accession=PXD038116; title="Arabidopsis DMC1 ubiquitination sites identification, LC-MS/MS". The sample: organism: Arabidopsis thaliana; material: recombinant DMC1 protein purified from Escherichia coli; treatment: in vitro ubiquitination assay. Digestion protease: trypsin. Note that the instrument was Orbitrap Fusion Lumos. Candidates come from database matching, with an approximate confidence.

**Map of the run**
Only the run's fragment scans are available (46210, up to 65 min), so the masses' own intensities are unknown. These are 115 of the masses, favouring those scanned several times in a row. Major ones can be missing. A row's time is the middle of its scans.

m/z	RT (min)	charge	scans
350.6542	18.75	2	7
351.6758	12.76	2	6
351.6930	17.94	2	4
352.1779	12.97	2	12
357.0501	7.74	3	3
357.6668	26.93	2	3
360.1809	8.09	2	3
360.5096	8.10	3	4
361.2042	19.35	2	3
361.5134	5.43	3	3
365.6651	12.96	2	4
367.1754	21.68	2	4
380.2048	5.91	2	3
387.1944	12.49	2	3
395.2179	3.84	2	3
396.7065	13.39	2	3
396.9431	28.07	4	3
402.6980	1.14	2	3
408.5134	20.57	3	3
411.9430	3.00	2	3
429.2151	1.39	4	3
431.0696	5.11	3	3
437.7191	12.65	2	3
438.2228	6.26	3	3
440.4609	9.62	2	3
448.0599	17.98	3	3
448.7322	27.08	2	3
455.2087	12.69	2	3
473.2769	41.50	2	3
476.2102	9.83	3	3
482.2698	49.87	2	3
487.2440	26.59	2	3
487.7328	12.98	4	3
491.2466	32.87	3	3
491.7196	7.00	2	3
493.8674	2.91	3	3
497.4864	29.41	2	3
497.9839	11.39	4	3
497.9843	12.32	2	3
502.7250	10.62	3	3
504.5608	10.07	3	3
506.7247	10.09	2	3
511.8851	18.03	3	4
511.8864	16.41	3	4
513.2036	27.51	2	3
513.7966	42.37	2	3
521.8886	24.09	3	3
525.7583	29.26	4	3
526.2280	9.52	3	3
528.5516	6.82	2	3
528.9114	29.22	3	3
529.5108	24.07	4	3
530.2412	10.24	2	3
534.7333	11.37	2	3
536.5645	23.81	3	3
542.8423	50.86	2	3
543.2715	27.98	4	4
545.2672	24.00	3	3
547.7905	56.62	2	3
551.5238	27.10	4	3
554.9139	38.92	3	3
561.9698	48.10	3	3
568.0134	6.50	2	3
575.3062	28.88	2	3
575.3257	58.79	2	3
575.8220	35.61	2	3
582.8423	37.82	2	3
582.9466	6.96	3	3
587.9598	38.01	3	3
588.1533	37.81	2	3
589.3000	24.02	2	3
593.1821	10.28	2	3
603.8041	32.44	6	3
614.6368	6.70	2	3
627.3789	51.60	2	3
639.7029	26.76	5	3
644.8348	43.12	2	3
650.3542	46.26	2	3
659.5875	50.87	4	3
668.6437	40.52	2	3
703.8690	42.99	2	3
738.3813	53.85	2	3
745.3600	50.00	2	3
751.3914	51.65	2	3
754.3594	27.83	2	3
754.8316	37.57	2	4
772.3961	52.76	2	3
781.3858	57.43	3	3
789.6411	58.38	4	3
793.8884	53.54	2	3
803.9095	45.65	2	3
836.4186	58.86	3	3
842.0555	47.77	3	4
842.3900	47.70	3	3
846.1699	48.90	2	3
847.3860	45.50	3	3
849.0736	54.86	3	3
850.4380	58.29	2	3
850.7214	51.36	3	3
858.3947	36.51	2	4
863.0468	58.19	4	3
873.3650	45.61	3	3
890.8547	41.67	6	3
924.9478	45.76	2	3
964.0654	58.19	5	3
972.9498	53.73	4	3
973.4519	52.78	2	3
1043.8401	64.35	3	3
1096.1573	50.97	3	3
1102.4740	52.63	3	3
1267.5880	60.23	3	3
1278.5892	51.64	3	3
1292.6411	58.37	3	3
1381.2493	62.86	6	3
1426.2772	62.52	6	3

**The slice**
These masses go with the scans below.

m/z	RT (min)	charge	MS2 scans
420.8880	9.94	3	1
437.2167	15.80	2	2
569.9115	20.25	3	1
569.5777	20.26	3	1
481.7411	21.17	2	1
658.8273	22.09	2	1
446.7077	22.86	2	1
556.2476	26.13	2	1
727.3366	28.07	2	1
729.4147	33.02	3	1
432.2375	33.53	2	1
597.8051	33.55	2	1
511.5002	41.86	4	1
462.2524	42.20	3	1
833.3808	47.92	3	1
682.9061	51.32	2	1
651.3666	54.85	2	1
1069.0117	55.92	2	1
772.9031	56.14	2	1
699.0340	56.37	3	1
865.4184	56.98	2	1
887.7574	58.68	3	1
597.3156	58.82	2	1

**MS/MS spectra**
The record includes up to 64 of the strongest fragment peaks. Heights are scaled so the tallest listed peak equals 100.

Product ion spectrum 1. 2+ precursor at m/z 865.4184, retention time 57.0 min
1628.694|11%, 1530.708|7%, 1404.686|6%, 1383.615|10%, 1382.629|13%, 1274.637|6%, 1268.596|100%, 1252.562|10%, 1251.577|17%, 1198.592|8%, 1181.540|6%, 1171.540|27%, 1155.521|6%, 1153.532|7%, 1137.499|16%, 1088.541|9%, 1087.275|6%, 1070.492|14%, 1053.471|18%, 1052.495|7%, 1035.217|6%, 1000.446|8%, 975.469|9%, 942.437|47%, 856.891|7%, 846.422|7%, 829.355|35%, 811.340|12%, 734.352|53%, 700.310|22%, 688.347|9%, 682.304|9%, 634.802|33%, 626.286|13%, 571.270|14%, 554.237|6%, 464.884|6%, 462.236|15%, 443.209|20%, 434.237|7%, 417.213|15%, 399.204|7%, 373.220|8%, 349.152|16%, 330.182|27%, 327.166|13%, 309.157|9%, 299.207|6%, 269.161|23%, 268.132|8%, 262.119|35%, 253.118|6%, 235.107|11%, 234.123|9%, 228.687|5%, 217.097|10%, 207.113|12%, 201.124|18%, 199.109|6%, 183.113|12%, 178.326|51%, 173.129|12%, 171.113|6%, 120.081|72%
Match: LSFNPTQLEEQC[Propionamide]HI
Posterior probability: 99%
Assigned peaks: 120.081 -> immonium F | 171.113 -> internal-PT-CO | 173.129 -> a2 | 183.113 -> b2-H2O | 199.109 -> internal-PT | 201.124 -> b2 | 207.113 -> internal-SF-CO | 217.097 -> internal-SF-H2O | 234.123 -> internal-FN-CO | 235.107 -> internal-SF | 262.119 -> internal-FN | 269.161 -> y2 | 309.157 -> internal-PTQ-H2O | 327.166 -> internal-PTQ | 330.182 -> b3-H2O | 349.152 -> internal-SFN | 443.209 -> y3 | 462.236 -> b4 | 554.237 -> y4-NH3 | 571.270 -> y4 | 626.286 -> y10-NH3++ | 634.802 -> y10++ | 682.304 -> y5-H2O | 700.310 -> y5 | 811.340 -> y6-H2O | 829.355 -> y6 | 942.437 -> y7 | 1052.495 -> y8-H2O | 1053.471 -> y8-NH3 | 1070.492 -> y8 | 1153.532 -> y9-H2O | 1171.540 -> y9 | 1251.577 -> y10-NH3 | 1268.596 -> y10 | 1382.629 -> y11

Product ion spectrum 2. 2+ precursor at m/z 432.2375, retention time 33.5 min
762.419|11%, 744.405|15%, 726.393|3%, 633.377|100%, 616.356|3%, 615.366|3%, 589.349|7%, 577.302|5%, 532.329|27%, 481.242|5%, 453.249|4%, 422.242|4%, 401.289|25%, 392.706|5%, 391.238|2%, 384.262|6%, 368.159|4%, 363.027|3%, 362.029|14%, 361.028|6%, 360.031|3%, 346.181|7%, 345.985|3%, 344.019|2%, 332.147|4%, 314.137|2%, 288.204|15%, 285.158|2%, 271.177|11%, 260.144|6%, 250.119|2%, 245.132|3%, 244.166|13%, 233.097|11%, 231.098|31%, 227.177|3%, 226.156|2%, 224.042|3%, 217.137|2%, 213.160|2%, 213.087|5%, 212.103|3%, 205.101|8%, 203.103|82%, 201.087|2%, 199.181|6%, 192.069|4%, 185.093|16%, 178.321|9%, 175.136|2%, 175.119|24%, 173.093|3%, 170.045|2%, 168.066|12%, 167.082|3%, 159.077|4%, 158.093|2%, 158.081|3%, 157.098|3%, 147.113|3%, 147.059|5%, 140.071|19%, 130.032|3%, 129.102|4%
Match: TETMILR
Posterior probability: 99%
Assigned peaks: 158.093 -> y1-NH3 | 175.119 -> y1 | 199.181 -> internal-IL-CO | 203.103 -> a2 | 205.101 -> internal-TM-CO | 213.087 -> b2-H2O | 217.137 -> internal-MI-CO | 227.177 -> internal-IL | 231.098 -> b2 | 233.097 -> internal-TM | 245.132 -> internal-MI | 271.177 -> y2-NH3 | 288.204 -> y2 | 314.137 -> b3-H2O | 332.147 -> b3 | 346.181 -> internal-TMI | 384.262 -> y3-NH3 | 401.289 -> y3 | 532.329 -> y4 | 615.366 -> y5-H2O | 616.356 -> y5-NH3 | 633.377 -> y5 | 744.405 -> y6-H2O | 762.419 -> y6

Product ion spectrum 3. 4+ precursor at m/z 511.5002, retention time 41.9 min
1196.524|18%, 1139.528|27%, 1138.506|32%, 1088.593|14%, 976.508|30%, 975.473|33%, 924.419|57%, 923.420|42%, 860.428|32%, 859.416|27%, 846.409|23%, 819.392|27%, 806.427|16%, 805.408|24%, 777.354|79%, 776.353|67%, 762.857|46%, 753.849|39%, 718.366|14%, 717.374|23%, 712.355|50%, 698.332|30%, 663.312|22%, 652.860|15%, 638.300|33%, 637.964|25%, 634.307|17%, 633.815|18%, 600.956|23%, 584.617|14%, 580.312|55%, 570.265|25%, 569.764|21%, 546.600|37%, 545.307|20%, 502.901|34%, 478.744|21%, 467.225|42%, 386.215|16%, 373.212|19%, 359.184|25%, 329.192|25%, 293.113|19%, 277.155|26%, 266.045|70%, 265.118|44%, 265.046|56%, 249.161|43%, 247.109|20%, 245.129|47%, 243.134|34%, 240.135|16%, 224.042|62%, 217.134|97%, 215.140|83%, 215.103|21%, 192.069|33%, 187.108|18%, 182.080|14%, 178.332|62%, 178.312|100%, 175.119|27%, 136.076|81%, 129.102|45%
Match: LEYLEEKYEEHLYER
Posterior probability: 99%
Assigned peaks: 136.076 -> immonium Y | 175.119 -> y1 | 215.140 -> a2 | 243.134 -> b2 | 359.184 -> y5++ | 467.225 -> y3 | 546.600 -> y12+++ | 569.764 -> y8++ | 570.265 -> y8++ isotope | 580.312 -> y4 | 600.956 -> y13+++ | 633.815 -> y9++ | 698.332 -> y10++ | 717.374 -> y5 | 753.849 -> y11-H2O++ | 762.857 -> y11++ | 777.354 -> b6 | 819.392 -> y12++ | 846.409 -> y6 | 1138.506 -> y8

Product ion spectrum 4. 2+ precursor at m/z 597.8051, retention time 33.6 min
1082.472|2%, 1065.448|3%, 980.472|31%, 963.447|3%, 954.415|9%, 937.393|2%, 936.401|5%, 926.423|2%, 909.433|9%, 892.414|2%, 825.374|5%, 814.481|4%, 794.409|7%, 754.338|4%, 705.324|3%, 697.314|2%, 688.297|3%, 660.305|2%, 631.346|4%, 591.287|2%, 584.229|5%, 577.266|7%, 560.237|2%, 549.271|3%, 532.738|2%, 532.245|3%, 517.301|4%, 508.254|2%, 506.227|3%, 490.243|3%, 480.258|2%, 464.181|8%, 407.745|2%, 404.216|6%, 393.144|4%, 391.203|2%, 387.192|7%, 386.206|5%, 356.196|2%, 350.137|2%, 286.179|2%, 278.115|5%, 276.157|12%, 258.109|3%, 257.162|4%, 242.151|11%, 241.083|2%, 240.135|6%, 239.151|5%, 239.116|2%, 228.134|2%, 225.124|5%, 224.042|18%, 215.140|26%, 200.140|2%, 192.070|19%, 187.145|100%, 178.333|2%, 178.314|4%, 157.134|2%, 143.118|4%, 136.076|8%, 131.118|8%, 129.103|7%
Match: TLADYNIQKE
Posterior probability: 99%
Assigned peaks: 136.076 -> immonium Y | 187.145 -> a2 | 200.140 -> internal-NI-CO | 215.140 -> b2 | 228.134 -> internal-NI | 242.151 -> internal-IQ | 257.162 -> internal-QK | 276.157 -> y2 | 278.115 -> internal-YN | 286.179 -> b3 | 350.137 -> internal-ADY | 356.196 -> internal-NIQ | 386.206 -> y3-H2O | 387.192 -> y3-NH3 | 391.203 -> internal-YNI | 393.144 -> internal-DYN | 404.216 -> y3 | 464.181 -> internal-ADYN | 506.227 -> internal-DYNI | 517.301 -> y4 | 631.346 -> y5 | 660.305 -> b6-H2O | 794.409 -> y6 | 892.414 -> y7-NH3 | 909.433 -> y7 | 963.447 -> y8-NH3 | 980.472 -> y8

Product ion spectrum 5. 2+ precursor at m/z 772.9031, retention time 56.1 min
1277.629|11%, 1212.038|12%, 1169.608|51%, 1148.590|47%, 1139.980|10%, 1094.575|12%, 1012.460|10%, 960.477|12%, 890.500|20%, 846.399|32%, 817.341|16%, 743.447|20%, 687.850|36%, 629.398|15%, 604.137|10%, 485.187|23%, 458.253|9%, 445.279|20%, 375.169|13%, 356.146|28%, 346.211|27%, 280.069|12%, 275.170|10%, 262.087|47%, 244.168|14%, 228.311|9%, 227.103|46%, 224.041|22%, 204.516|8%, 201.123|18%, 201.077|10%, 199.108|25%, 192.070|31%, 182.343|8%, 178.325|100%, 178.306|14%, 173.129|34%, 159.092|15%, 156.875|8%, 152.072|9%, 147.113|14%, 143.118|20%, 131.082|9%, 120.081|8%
Match: GLPEEEFNALVAQK
Posterior probability: 99%
Assigned peaks: 120.081 -> immonium F | 143.118 -> a2 | 147.113 -> y1 | 275.170 -> y2 | 346.211 -> y3 | 356.146 -> internal-PEE | 445.279 -> y4 | 485.187 -> internal-PEEE | 629.398 -> y6 | 687.850 -> y12++ | 743.447 -> y7 | 890.500 -> y8 | 1148.590 -> y10 | 1277.629 -> y11

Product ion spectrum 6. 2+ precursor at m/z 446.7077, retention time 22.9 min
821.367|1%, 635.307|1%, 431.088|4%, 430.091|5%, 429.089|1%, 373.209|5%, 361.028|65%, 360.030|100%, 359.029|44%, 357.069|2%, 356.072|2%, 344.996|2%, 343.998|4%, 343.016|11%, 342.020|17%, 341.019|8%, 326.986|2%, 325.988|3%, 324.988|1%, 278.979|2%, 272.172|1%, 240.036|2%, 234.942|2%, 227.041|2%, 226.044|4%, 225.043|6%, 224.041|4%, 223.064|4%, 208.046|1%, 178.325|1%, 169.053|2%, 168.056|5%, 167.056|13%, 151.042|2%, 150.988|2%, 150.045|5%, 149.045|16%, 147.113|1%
Match: AGEFDPEK
Posterior probability: 90%
Assigned peaks: 147.113 -> y1 | 373.209 -> y3 | 635.307 -> y5 | 821.367 -> y7

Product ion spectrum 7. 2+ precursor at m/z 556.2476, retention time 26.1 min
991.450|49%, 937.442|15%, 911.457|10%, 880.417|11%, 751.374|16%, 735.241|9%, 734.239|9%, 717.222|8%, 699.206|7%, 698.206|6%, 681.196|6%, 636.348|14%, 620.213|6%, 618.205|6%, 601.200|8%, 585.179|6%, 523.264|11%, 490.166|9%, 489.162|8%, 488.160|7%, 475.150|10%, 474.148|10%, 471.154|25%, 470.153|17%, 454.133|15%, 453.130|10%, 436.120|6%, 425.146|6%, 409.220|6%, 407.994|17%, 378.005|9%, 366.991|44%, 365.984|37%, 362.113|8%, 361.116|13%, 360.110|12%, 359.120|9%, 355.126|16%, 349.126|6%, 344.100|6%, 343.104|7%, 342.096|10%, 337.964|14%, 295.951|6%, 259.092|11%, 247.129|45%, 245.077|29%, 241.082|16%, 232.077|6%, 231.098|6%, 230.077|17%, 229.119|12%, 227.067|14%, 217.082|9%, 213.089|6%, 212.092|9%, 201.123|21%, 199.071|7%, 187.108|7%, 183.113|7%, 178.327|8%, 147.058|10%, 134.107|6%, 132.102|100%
Match: C[Propionamide]GEDLNYAR
Posterior probability: 90%
Assigned peaks: 147.058 -> a1 | 232.077 -> b2 | 343.104 -> b3-H2O | 361.116 -> b3 | 409.220 -> y3 | 523.264 -> y4 | 636.348 -> y5 | 751.374 -> y6 | 880.417 -> y7 | 937.442 -> y8

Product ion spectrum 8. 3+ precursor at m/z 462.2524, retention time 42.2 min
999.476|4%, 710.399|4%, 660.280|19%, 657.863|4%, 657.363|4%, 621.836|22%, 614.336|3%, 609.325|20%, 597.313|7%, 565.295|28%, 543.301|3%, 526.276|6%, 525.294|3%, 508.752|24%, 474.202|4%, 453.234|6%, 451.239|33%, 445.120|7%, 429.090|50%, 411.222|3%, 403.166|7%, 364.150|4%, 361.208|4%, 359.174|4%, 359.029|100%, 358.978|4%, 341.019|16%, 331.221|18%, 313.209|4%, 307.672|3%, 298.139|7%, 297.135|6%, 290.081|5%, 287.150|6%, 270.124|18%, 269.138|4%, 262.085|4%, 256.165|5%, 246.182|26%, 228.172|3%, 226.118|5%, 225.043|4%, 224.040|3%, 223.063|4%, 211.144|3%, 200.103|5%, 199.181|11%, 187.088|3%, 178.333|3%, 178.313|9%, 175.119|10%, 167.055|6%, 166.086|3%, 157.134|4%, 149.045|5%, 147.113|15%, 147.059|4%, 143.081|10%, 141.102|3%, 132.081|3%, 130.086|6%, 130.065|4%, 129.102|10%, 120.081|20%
Match: AALIDC[Propionamide]LAPDRR
Posterior probability: 99%
Assigned peaks: 143.081 -> b2 | 175.119 -> y1 | 228.172 -> a3 | 256.165 -> b3 | 307.672 -> y5++ | 313.209 -> y2-H2O | 331.221 -> y2 | 359.174 -> internal-C[Propionamide]LA | 403.166 -> internal-IDC[Propionamide] | 451.239 -> y7++ | 474.202 -> internal-DC[Propionamide]LA | 508.752 -> y8++ | 525.294 -> y4-H2O | 526.276 -> y4-NH3 | 543.301 -> y4 | 565.295 -> y9++ | 597.313 -> y5-NH3 | 614.336 -> y5 | 621.836 -> y10++ | 657.363 -> y11++ | 657.863 -> y11++ isotope | 710.399 -> y6-NH3 | 999.476 -> y8-NH3

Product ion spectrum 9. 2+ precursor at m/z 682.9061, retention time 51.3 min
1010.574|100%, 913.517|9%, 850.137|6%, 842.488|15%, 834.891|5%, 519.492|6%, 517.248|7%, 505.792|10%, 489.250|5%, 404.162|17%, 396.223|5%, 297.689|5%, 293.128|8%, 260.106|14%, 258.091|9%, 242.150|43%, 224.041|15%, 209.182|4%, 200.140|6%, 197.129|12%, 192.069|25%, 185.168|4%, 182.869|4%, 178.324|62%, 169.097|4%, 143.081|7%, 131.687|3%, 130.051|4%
Match: AAVLPANLIQAQR
Posterior probability: 90%
Assigned peaks: 143.081 -> b2 | 169.097 -> internal-PA | 242.150 -> b3 | 396.223 -> internal-LPAN | 505.792 -> y9++ | 842.488 -> y7 | 913.517 -> y8 | 1010.574 -> y9

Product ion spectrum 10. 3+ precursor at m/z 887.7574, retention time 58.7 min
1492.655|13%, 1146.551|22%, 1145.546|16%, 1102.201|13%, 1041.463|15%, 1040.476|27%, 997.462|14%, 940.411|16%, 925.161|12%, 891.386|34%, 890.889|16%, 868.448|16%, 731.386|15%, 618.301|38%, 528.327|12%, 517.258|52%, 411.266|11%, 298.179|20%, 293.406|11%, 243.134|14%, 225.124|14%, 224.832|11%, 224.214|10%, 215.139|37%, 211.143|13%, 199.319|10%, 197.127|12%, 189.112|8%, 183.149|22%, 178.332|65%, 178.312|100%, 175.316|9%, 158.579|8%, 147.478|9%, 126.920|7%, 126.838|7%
Match: ELEPLSLVNC[Propionamide]SSEFC[Propionamide]HITPAC[Propionamide]R
Posterior probability: 90%
Assigned peaks: 215.139 -> a2 | 225.124 -> b2-H2O | 243.134 -> b2 | 298.179 -> internal-PLS | 517.258 -> y4 | 618.301 -> y5 | 731.386 -> y6 | 868.448 -> y7 | 890.889 -> y14++ | 891.386 -> y14++ isotope | 940.411 -> y15++ | 1040.476 -> y17++ | 1145.546 -> y19++ | 1492.655 -> y12

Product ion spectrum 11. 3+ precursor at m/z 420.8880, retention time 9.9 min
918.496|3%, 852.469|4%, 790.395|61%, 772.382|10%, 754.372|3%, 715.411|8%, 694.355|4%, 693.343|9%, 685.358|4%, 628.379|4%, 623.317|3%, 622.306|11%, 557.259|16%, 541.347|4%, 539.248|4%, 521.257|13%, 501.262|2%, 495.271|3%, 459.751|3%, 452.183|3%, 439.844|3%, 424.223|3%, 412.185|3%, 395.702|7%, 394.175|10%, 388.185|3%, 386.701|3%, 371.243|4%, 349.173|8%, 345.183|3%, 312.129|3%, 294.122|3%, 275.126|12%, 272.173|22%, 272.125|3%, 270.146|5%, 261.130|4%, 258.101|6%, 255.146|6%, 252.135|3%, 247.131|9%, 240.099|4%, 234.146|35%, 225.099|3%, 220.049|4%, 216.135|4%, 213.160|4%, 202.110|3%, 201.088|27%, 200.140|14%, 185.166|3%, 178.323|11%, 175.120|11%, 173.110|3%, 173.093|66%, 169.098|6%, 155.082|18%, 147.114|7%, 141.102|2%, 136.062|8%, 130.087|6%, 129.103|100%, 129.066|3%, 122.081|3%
Match: AEAAKPATTADSK
Posterior probability: 99%
Assigned peaks: 129.103 -> y1-H2O | 130.087 -> y1-NH3 | 141.102 -> internal-PA-CO | 147.114 -> y1 | 169.098 -> internal-PA | 173.093 -> a2 | 200.140 -> internal-AK | 201.088 -> b2 | 216.135 -> y2-H2O | 234.146 -> y2 | 252.135 -> internal-PAT-H2O | 261.130 -> y5++ | 270.146 -> internal-PAT | 272.125 -> b3 | 349.173 -> y3 | 386.701 -> y8-H2O++ | 395.702 -> y8++ | 459.751 -> y9++ | 495.271 -> y10++ | 521.257 -> y5 | 557.259 -> internal-PATTAD | 622.306 -> y6 | 693.343 -> y7 | 772.382 -> y8-H2O | 790.395 -> y8 | 918.496 -> y9

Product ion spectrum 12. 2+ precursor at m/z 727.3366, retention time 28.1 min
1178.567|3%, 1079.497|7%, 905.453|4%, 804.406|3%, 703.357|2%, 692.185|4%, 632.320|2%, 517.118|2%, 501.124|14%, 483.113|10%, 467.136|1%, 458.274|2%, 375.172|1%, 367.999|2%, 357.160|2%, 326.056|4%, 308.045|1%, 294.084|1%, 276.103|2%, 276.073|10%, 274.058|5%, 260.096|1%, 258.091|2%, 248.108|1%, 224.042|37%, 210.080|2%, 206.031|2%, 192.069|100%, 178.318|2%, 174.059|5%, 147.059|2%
Match: C[Propionamide]TVC[Propionamide]TTAC[Propionamide]PVSR
Posterior probability: 90%
Assigned peaks: 147.059 -> a1 | 248.108 -> a2 | 258.091 -> b2-H2O | 276.103 -> b2 | 357.160 -> b3-H2O | 375.172 -> b3 | 458.274 -> y4 | 632.320 -> y5 | 703.357 -> y6 | 804.406 -> y7 | 905.453 -> y8 | 1079.497 -> y9 | 1178.567 -> y10

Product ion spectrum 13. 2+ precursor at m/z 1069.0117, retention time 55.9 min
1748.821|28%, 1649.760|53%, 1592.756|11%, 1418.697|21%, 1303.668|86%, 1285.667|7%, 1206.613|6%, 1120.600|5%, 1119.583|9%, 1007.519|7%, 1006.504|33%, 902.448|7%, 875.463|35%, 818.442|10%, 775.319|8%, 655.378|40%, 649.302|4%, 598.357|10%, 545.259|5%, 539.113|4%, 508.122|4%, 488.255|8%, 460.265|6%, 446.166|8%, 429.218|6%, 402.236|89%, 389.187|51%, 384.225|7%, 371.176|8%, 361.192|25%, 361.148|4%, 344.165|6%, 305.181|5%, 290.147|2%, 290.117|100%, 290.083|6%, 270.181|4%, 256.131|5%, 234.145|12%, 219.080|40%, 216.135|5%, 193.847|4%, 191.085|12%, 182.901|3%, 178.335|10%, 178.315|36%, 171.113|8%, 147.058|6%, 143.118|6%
Match: SMAVVGC[Propionamide]DPSIMGYGPVPASK
Posterior probability: 99%
Assigned peaks: 143.118 -> internal-AV-CO | 171.113 -> internal-AV | 191.085 -> a2 | 216.135 -> y2-H2O | 219.080 -> b2 | 234.145 -> y2 | 256.131 -> internal-PAS | 270.181 -> internal-AVV | 290.083 -> internal-C[Propionamide]D | 290.117 -> b3 | 305.181 -> y3 | 361.192 -> a4 | 371.176 -> b4-H2O | 384.225 -> y4-H2O | 389.187 -> b4 | 402.236 -> y4 | 429.218 -> internal-PSIM | 488.255 -> b5 | 598.357 -> y6 | 649.302 -> internal-PSIMGY | 655.378 -> y7 | 818.442 -> y8 | 875.463 -> y9 | 1006.504 -> y10 | 1119.583 -> y11 | 1206.613 -> y12 | 1285.667 -> y13-H2O | 1303.668 -> y13 | 1418.697 -> y14 | 1592.756 -> y15 | 1649.760 -> y16 | 1748.821 -> y17

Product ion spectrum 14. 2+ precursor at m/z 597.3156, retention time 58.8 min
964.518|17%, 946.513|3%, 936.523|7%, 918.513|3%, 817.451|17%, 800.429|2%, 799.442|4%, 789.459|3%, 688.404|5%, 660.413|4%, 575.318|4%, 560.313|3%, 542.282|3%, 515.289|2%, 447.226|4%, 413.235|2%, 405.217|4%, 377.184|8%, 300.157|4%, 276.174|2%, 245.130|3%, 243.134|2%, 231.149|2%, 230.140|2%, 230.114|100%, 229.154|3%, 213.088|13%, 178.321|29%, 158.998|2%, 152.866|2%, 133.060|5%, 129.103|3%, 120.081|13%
Match: KFELGLEFPN
Posterior probability: 99%
Assigned peaks: 120.081 -> immonium F | 133.060 -> y1 | 213.088 -> y2-NH3 | 230.114 -> y2 | 243.134 -> internal-EL | 245.130 -> internal-FP | 276.174 -> b2 | 300.157 -> internal-ELG | 377.184 -> y3 | 405.217 -> b3 | 447.226 -> internal-FELG | 575.318 -> b5 | 660.413 -> a6 | 688.404 -> b6 | 789.459 -> a7 | 799.442 -> b7-H2O | 800.429 -> b7-NH3 | 817.451 -> b7 | 936.523 -> a8 | 946.513 -> b8-H2O | 964.518 -> b8

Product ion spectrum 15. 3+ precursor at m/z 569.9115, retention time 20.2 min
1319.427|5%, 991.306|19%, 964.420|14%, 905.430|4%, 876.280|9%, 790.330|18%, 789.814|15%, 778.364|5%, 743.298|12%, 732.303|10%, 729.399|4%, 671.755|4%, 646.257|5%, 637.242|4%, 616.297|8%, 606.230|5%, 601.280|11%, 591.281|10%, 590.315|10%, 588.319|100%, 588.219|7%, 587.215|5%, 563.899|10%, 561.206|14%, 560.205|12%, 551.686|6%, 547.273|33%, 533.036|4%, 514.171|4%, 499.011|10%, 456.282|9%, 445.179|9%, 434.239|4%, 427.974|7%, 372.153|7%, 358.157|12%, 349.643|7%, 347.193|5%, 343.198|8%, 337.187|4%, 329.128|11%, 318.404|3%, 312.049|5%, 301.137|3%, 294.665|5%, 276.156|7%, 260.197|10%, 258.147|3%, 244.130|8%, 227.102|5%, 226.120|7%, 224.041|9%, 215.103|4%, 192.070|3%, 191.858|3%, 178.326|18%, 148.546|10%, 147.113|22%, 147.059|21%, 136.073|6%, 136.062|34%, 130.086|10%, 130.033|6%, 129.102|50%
Match: KDGC[Propionamide]MHC[Propionamide]SDPGC[Propionamide]LK with an M+1 precursor
Posterior probability: 99%
Assigned peaks: 129.102 -> y1-H2O | 130.086 -> y1-NH3 | 147.113 -> y1 | 226.120 -> b2-H2O | 227.102 -> b2-NH3 | 244.130 -> b2 | 260.197 -> y2 | 294.665 -> y5++ | 329.128 -> internal-PGC[Propionamide] | 372.153 -> b6++ | 434.239 -> y3 | 514.171 -> internal-HC[Propionamide]SD | 560.205 -> b9++ | 563.899 -> precursor-NH3+++ | 588.319 -> y5 | 637.242 -> b11++ | 732.303 -> y12++ | 743.298 -> b6 | 789.814 -> y13++ | 964.420 -> y8

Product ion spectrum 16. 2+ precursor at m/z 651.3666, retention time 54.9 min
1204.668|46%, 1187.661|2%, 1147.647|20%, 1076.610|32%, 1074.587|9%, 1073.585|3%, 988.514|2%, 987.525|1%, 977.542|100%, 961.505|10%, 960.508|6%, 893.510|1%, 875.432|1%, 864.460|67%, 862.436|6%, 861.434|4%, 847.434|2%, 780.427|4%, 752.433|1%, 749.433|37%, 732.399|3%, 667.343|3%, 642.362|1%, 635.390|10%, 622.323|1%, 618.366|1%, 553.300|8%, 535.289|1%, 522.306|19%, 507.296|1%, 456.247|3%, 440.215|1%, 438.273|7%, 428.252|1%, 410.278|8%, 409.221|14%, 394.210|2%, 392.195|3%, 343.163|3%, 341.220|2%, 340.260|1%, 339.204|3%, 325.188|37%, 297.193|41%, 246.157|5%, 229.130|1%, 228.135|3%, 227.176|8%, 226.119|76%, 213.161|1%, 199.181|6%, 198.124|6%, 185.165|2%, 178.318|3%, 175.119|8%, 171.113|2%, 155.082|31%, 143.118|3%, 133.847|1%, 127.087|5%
Match: VAGIPGEFDKLR
Posterior probability: 90%
Assigned peaks: 143.118 -> a2 | 171.113 -> b2 | 175.119 -> y1 | 228.135 -> b3 | 341.220 -> b4 | 410.278 -> a5 | 438.273 -> b5 | 642.362 -> precursor-H2O++ | 847.434 -> y7-NH3 | 864.460 -> y7 | 961.505 -> y8 | 1074.587 -> y9

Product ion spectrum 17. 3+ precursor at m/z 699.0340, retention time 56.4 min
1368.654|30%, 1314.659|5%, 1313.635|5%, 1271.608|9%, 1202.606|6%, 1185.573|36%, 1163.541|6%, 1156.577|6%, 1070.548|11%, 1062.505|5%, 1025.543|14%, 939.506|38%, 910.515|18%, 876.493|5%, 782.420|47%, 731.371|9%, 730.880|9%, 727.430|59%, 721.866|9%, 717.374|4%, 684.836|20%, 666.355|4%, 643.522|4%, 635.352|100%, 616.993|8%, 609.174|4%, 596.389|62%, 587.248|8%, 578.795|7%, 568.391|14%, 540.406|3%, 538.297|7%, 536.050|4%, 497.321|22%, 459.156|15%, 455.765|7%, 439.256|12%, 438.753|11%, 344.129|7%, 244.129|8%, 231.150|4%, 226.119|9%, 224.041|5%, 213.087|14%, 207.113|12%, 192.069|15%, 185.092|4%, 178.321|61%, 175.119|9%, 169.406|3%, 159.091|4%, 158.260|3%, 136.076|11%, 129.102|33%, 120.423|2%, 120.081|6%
Match: RGVLAVMPDMDKFPYTVR
Posterior probability: 99%
Assigned peaks: 120.081 -> immonium F | 136.076 -> immonium Y | 175.119 -> y1 | 185.092 -> internal-PD-CO | 213.087 -> internal-PD | 244.129 -> internal-DK | 344.129 -> internal-MPD | 455.765 -> y7++ | 459.156 -> internal-PDMD | 497.321 -> b5 | 538.297 -> y4 | 568.391 -> a6 | 578.795 -> y9++ | 587.248 -> internal-PDMDK | 596.389 -> b6 | 635.352 -> y5 | 684.836 -> y11++ | 721.866 -> b13-H2O++ | 727.430 -> b7 | 730.880 -> b13++ | 782.420 -> y6 | 910.515 -> y7 | 939.506 -> b9 | 1025.543 -> y8 | 1070.548 -> b10 | 1156.577 -> y9 | 1185.573 -> b11 | 1271.608 -> y10 | 1368.654 -> y11

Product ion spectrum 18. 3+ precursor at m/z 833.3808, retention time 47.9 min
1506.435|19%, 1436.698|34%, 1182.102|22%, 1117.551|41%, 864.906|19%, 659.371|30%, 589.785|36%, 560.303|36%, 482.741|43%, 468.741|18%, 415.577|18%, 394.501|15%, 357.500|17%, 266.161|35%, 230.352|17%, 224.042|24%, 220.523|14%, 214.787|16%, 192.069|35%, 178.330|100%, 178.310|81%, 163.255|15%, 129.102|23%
Match: unknown

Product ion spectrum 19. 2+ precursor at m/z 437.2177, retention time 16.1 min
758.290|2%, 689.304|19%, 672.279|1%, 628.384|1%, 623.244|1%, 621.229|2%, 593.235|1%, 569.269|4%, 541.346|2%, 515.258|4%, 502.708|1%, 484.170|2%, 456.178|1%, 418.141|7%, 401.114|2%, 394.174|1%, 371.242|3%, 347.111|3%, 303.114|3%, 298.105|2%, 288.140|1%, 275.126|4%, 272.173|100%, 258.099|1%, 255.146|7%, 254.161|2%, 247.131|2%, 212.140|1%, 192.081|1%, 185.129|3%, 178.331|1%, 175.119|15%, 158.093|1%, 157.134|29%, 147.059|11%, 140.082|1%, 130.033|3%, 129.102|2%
Match: AIC[Propionamide]QDPR
Posterior probability: 95%
Assigned peaks: 157.134 -> a2 | 158.093 -> y1-NH3 | 175.119 -> y1 | 185.129 -> b2 | 254.161 -> y2-H2O | 255.146 -> y2-NH3 | 272.173 -> y2 | 288.140 -> internal-IC[Propionamide] | 303.114 -> internal-C[Propionamide]Q | 418.141 -> internal-C[Propionamide]QD | 515.258 -> y4 | 672.279 -> y5-NH3 | 689.304 -> y5

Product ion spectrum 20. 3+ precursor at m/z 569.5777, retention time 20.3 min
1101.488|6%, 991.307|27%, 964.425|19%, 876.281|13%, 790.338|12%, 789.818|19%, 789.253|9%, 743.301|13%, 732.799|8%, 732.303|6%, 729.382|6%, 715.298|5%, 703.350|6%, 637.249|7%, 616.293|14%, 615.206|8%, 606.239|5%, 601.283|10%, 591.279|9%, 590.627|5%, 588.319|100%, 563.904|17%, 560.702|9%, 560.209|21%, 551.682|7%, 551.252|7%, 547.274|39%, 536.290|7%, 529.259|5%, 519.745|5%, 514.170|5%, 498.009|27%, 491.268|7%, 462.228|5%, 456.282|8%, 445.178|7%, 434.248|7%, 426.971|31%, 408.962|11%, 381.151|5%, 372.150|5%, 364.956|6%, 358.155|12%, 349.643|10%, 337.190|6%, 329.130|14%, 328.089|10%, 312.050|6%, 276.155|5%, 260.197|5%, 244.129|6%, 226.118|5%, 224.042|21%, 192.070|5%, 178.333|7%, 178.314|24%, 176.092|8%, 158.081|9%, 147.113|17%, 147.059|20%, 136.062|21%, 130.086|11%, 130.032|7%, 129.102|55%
Match: KDGC[Propionamide]MHC[Propionamide]SDPGC[Propionamide]LK
Posterior probability: 99%
Assigned peaks: 129.102 -> y1-H2O | 130.086 -> y1-NH3 | 147.113 -> y1 | 226.118 -> b2-H2O | 244.129 -> b2 | 260.197 -> y2 | 329.130 -> internal-PGC[Propionamide] | 372.150 -> b6++ | 434.248 -> y3 | 491.268 -> y4 | 514.170 -> internal-HC[Propionamide]SD | 551.252 -> y9++ | 560.209 -> b9++ | 563.904 -> precursor-NH3+++ | 588.319 -> y5 | 606.239 -> b5 | 637.249 -> b11++ | 703.350 -> y6 | 732.303 -> y12++ | 732.799 -> y12++ isotope | 743.301 -> b6 | 789.818 -> y13++ | 964.425 -> y8 | 1101.488 -> y9

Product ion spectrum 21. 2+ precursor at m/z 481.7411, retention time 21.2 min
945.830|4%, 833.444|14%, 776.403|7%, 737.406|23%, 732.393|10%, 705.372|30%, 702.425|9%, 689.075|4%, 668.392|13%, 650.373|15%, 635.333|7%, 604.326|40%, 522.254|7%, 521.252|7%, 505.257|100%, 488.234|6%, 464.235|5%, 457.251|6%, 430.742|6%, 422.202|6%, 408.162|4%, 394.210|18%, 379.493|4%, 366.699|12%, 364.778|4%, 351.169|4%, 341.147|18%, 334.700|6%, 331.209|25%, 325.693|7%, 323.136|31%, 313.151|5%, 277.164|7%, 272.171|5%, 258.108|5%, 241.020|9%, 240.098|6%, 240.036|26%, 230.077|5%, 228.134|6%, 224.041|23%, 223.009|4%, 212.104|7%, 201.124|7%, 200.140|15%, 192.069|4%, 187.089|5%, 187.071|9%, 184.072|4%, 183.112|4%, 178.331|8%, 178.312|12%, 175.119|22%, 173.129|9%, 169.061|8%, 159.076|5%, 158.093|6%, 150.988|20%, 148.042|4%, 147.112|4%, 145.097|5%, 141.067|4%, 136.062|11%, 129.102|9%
Match: EGATVC[Propionamide]GVR
Posterior probability: 99%
Assigned peaks: 158.093 -> y1-NH3 | 159.076 -> a2 | 169.061 -> b2-H2O | 173.129 -> internal-TV-CO | 175.119 -> y1 | 183.112 -> internal-TV-H2O | 187.071 -> b2 | 201.124 -> internal-TV | 240.098 -> b3-H2O | 258.108 -> b3 | 331.209 -> y3 | 341.147 -> b4-H2O | 488.234 -> y4-NH3 | 505.257 -> y4 | 604.326 -> y5 | 705.372 -> y6 | 776.403 -> y7

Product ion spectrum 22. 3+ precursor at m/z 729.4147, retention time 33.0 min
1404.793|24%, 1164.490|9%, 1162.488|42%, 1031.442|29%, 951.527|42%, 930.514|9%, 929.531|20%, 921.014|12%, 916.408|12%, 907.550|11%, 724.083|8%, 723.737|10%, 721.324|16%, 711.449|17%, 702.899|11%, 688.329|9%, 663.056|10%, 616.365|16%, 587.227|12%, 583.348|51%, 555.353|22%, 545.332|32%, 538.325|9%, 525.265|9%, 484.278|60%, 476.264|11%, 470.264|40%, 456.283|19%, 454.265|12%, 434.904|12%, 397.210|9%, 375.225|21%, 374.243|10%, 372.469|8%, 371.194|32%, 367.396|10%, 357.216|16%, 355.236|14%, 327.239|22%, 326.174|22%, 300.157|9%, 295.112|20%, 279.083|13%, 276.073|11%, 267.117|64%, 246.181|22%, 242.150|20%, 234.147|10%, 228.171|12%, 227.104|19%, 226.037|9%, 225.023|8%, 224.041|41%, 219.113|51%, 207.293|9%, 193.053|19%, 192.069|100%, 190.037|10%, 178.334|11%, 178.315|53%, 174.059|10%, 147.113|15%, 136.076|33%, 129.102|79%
Match: unidentified

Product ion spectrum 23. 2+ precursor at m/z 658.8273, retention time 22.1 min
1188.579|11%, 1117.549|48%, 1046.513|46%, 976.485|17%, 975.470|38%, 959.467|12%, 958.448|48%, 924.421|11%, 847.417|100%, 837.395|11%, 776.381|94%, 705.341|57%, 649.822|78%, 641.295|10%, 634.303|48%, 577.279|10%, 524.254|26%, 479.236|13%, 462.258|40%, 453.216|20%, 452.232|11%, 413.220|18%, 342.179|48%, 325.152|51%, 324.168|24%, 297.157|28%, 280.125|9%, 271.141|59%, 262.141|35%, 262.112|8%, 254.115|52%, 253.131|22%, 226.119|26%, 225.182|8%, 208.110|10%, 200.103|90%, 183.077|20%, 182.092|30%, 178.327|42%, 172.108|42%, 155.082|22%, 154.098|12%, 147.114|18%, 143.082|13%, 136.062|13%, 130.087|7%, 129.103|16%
Match: QAAAQAAAGDSLDK
Posterior probability: 99%
Assigned peaks: 129.103 -> y1-H2O | 130.087 -> y1-NH3 | 143.082 -> internal-AA | 147.114 -> y1 | 172.108 -> a2 | 182.092 -> b2-H2O | 183.077 -> b2-NH3 | 200.103 -> b2 | 253.131 -> b3-H2O | 254.115 -> b3-NH3 | 262.141 -> y2 | 271.141 -> b3 | 324.168 -> b4-H2O | 325.152 -> b4-NH3 | 342.179 -> b4 | 452.232 -> b5-H2O | 453.216 -> b5-NH3 | 462.258 -> y4 | 479.236 -> y10-H2O++ | 524.254 -> b6-NH3 | 577.279 -> y5 | 634.303 -> y6 | 649.822 -> precursor-H2O++ | 705.341 -> y7 | 776.381 -> y8 | 837.395 -> b10-H2O | 847.417 -> y9 | 924.421 -> b11-H2O | 958.448 -> y10-NH3 | 975.470 -> y10 | 1046.513 -> y11 | 1117.549 -> y12 | 1188.579 -> y13

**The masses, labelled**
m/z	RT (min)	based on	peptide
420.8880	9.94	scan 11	AEAAKPATTADSK
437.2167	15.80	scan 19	AIC[Propionamide]QDPR
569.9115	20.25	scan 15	KDGC[Propionamide]MHC[Propionamide]SDPGC[Propionamide]LK with an M+1 precursor
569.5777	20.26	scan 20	KDGC[Propionamide]MHC[Propionamide]SDPGC[Propionamide]LK
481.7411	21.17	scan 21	EGATVC[Propionamide]GVR
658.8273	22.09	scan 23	QAAAQAAAGDSLDK
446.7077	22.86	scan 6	AGEFDPEK
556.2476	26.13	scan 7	C[Propionamide]GEDLNYAR
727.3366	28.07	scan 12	C[Propionamide]TVC[Propionamide]TTAC[Propionamide]PVSR
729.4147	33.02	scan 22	unknown
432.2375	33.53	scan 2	TETMILR
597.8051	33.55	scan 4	TLADYNIQKE
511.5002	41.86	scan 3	LEYLEEKYEEHLYER
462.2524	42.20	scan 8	AALIDC[Propionamide]LAPDRR
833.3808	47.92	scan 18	unknown
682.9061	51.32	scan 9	AAVLPANLIQAQR
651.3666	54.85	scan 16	VAGIPGEFDKLR
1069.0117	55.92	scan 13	SMAVVGC[Propionamide]DPSIMGYGPVPASK
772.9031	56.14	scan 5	GLPEEEFNALVAQK
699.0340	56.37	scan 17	RGVLAVMPDMDKFPYTVR
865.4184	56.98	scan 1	LSFNPTQLEEQC[Propionamide]HI
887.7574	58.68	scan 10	ELEPLSLVNC[Propionamide]SSEFC[Propionamide]HITPAC[Propionamide]R
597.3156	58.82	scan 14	KFELGLEFPN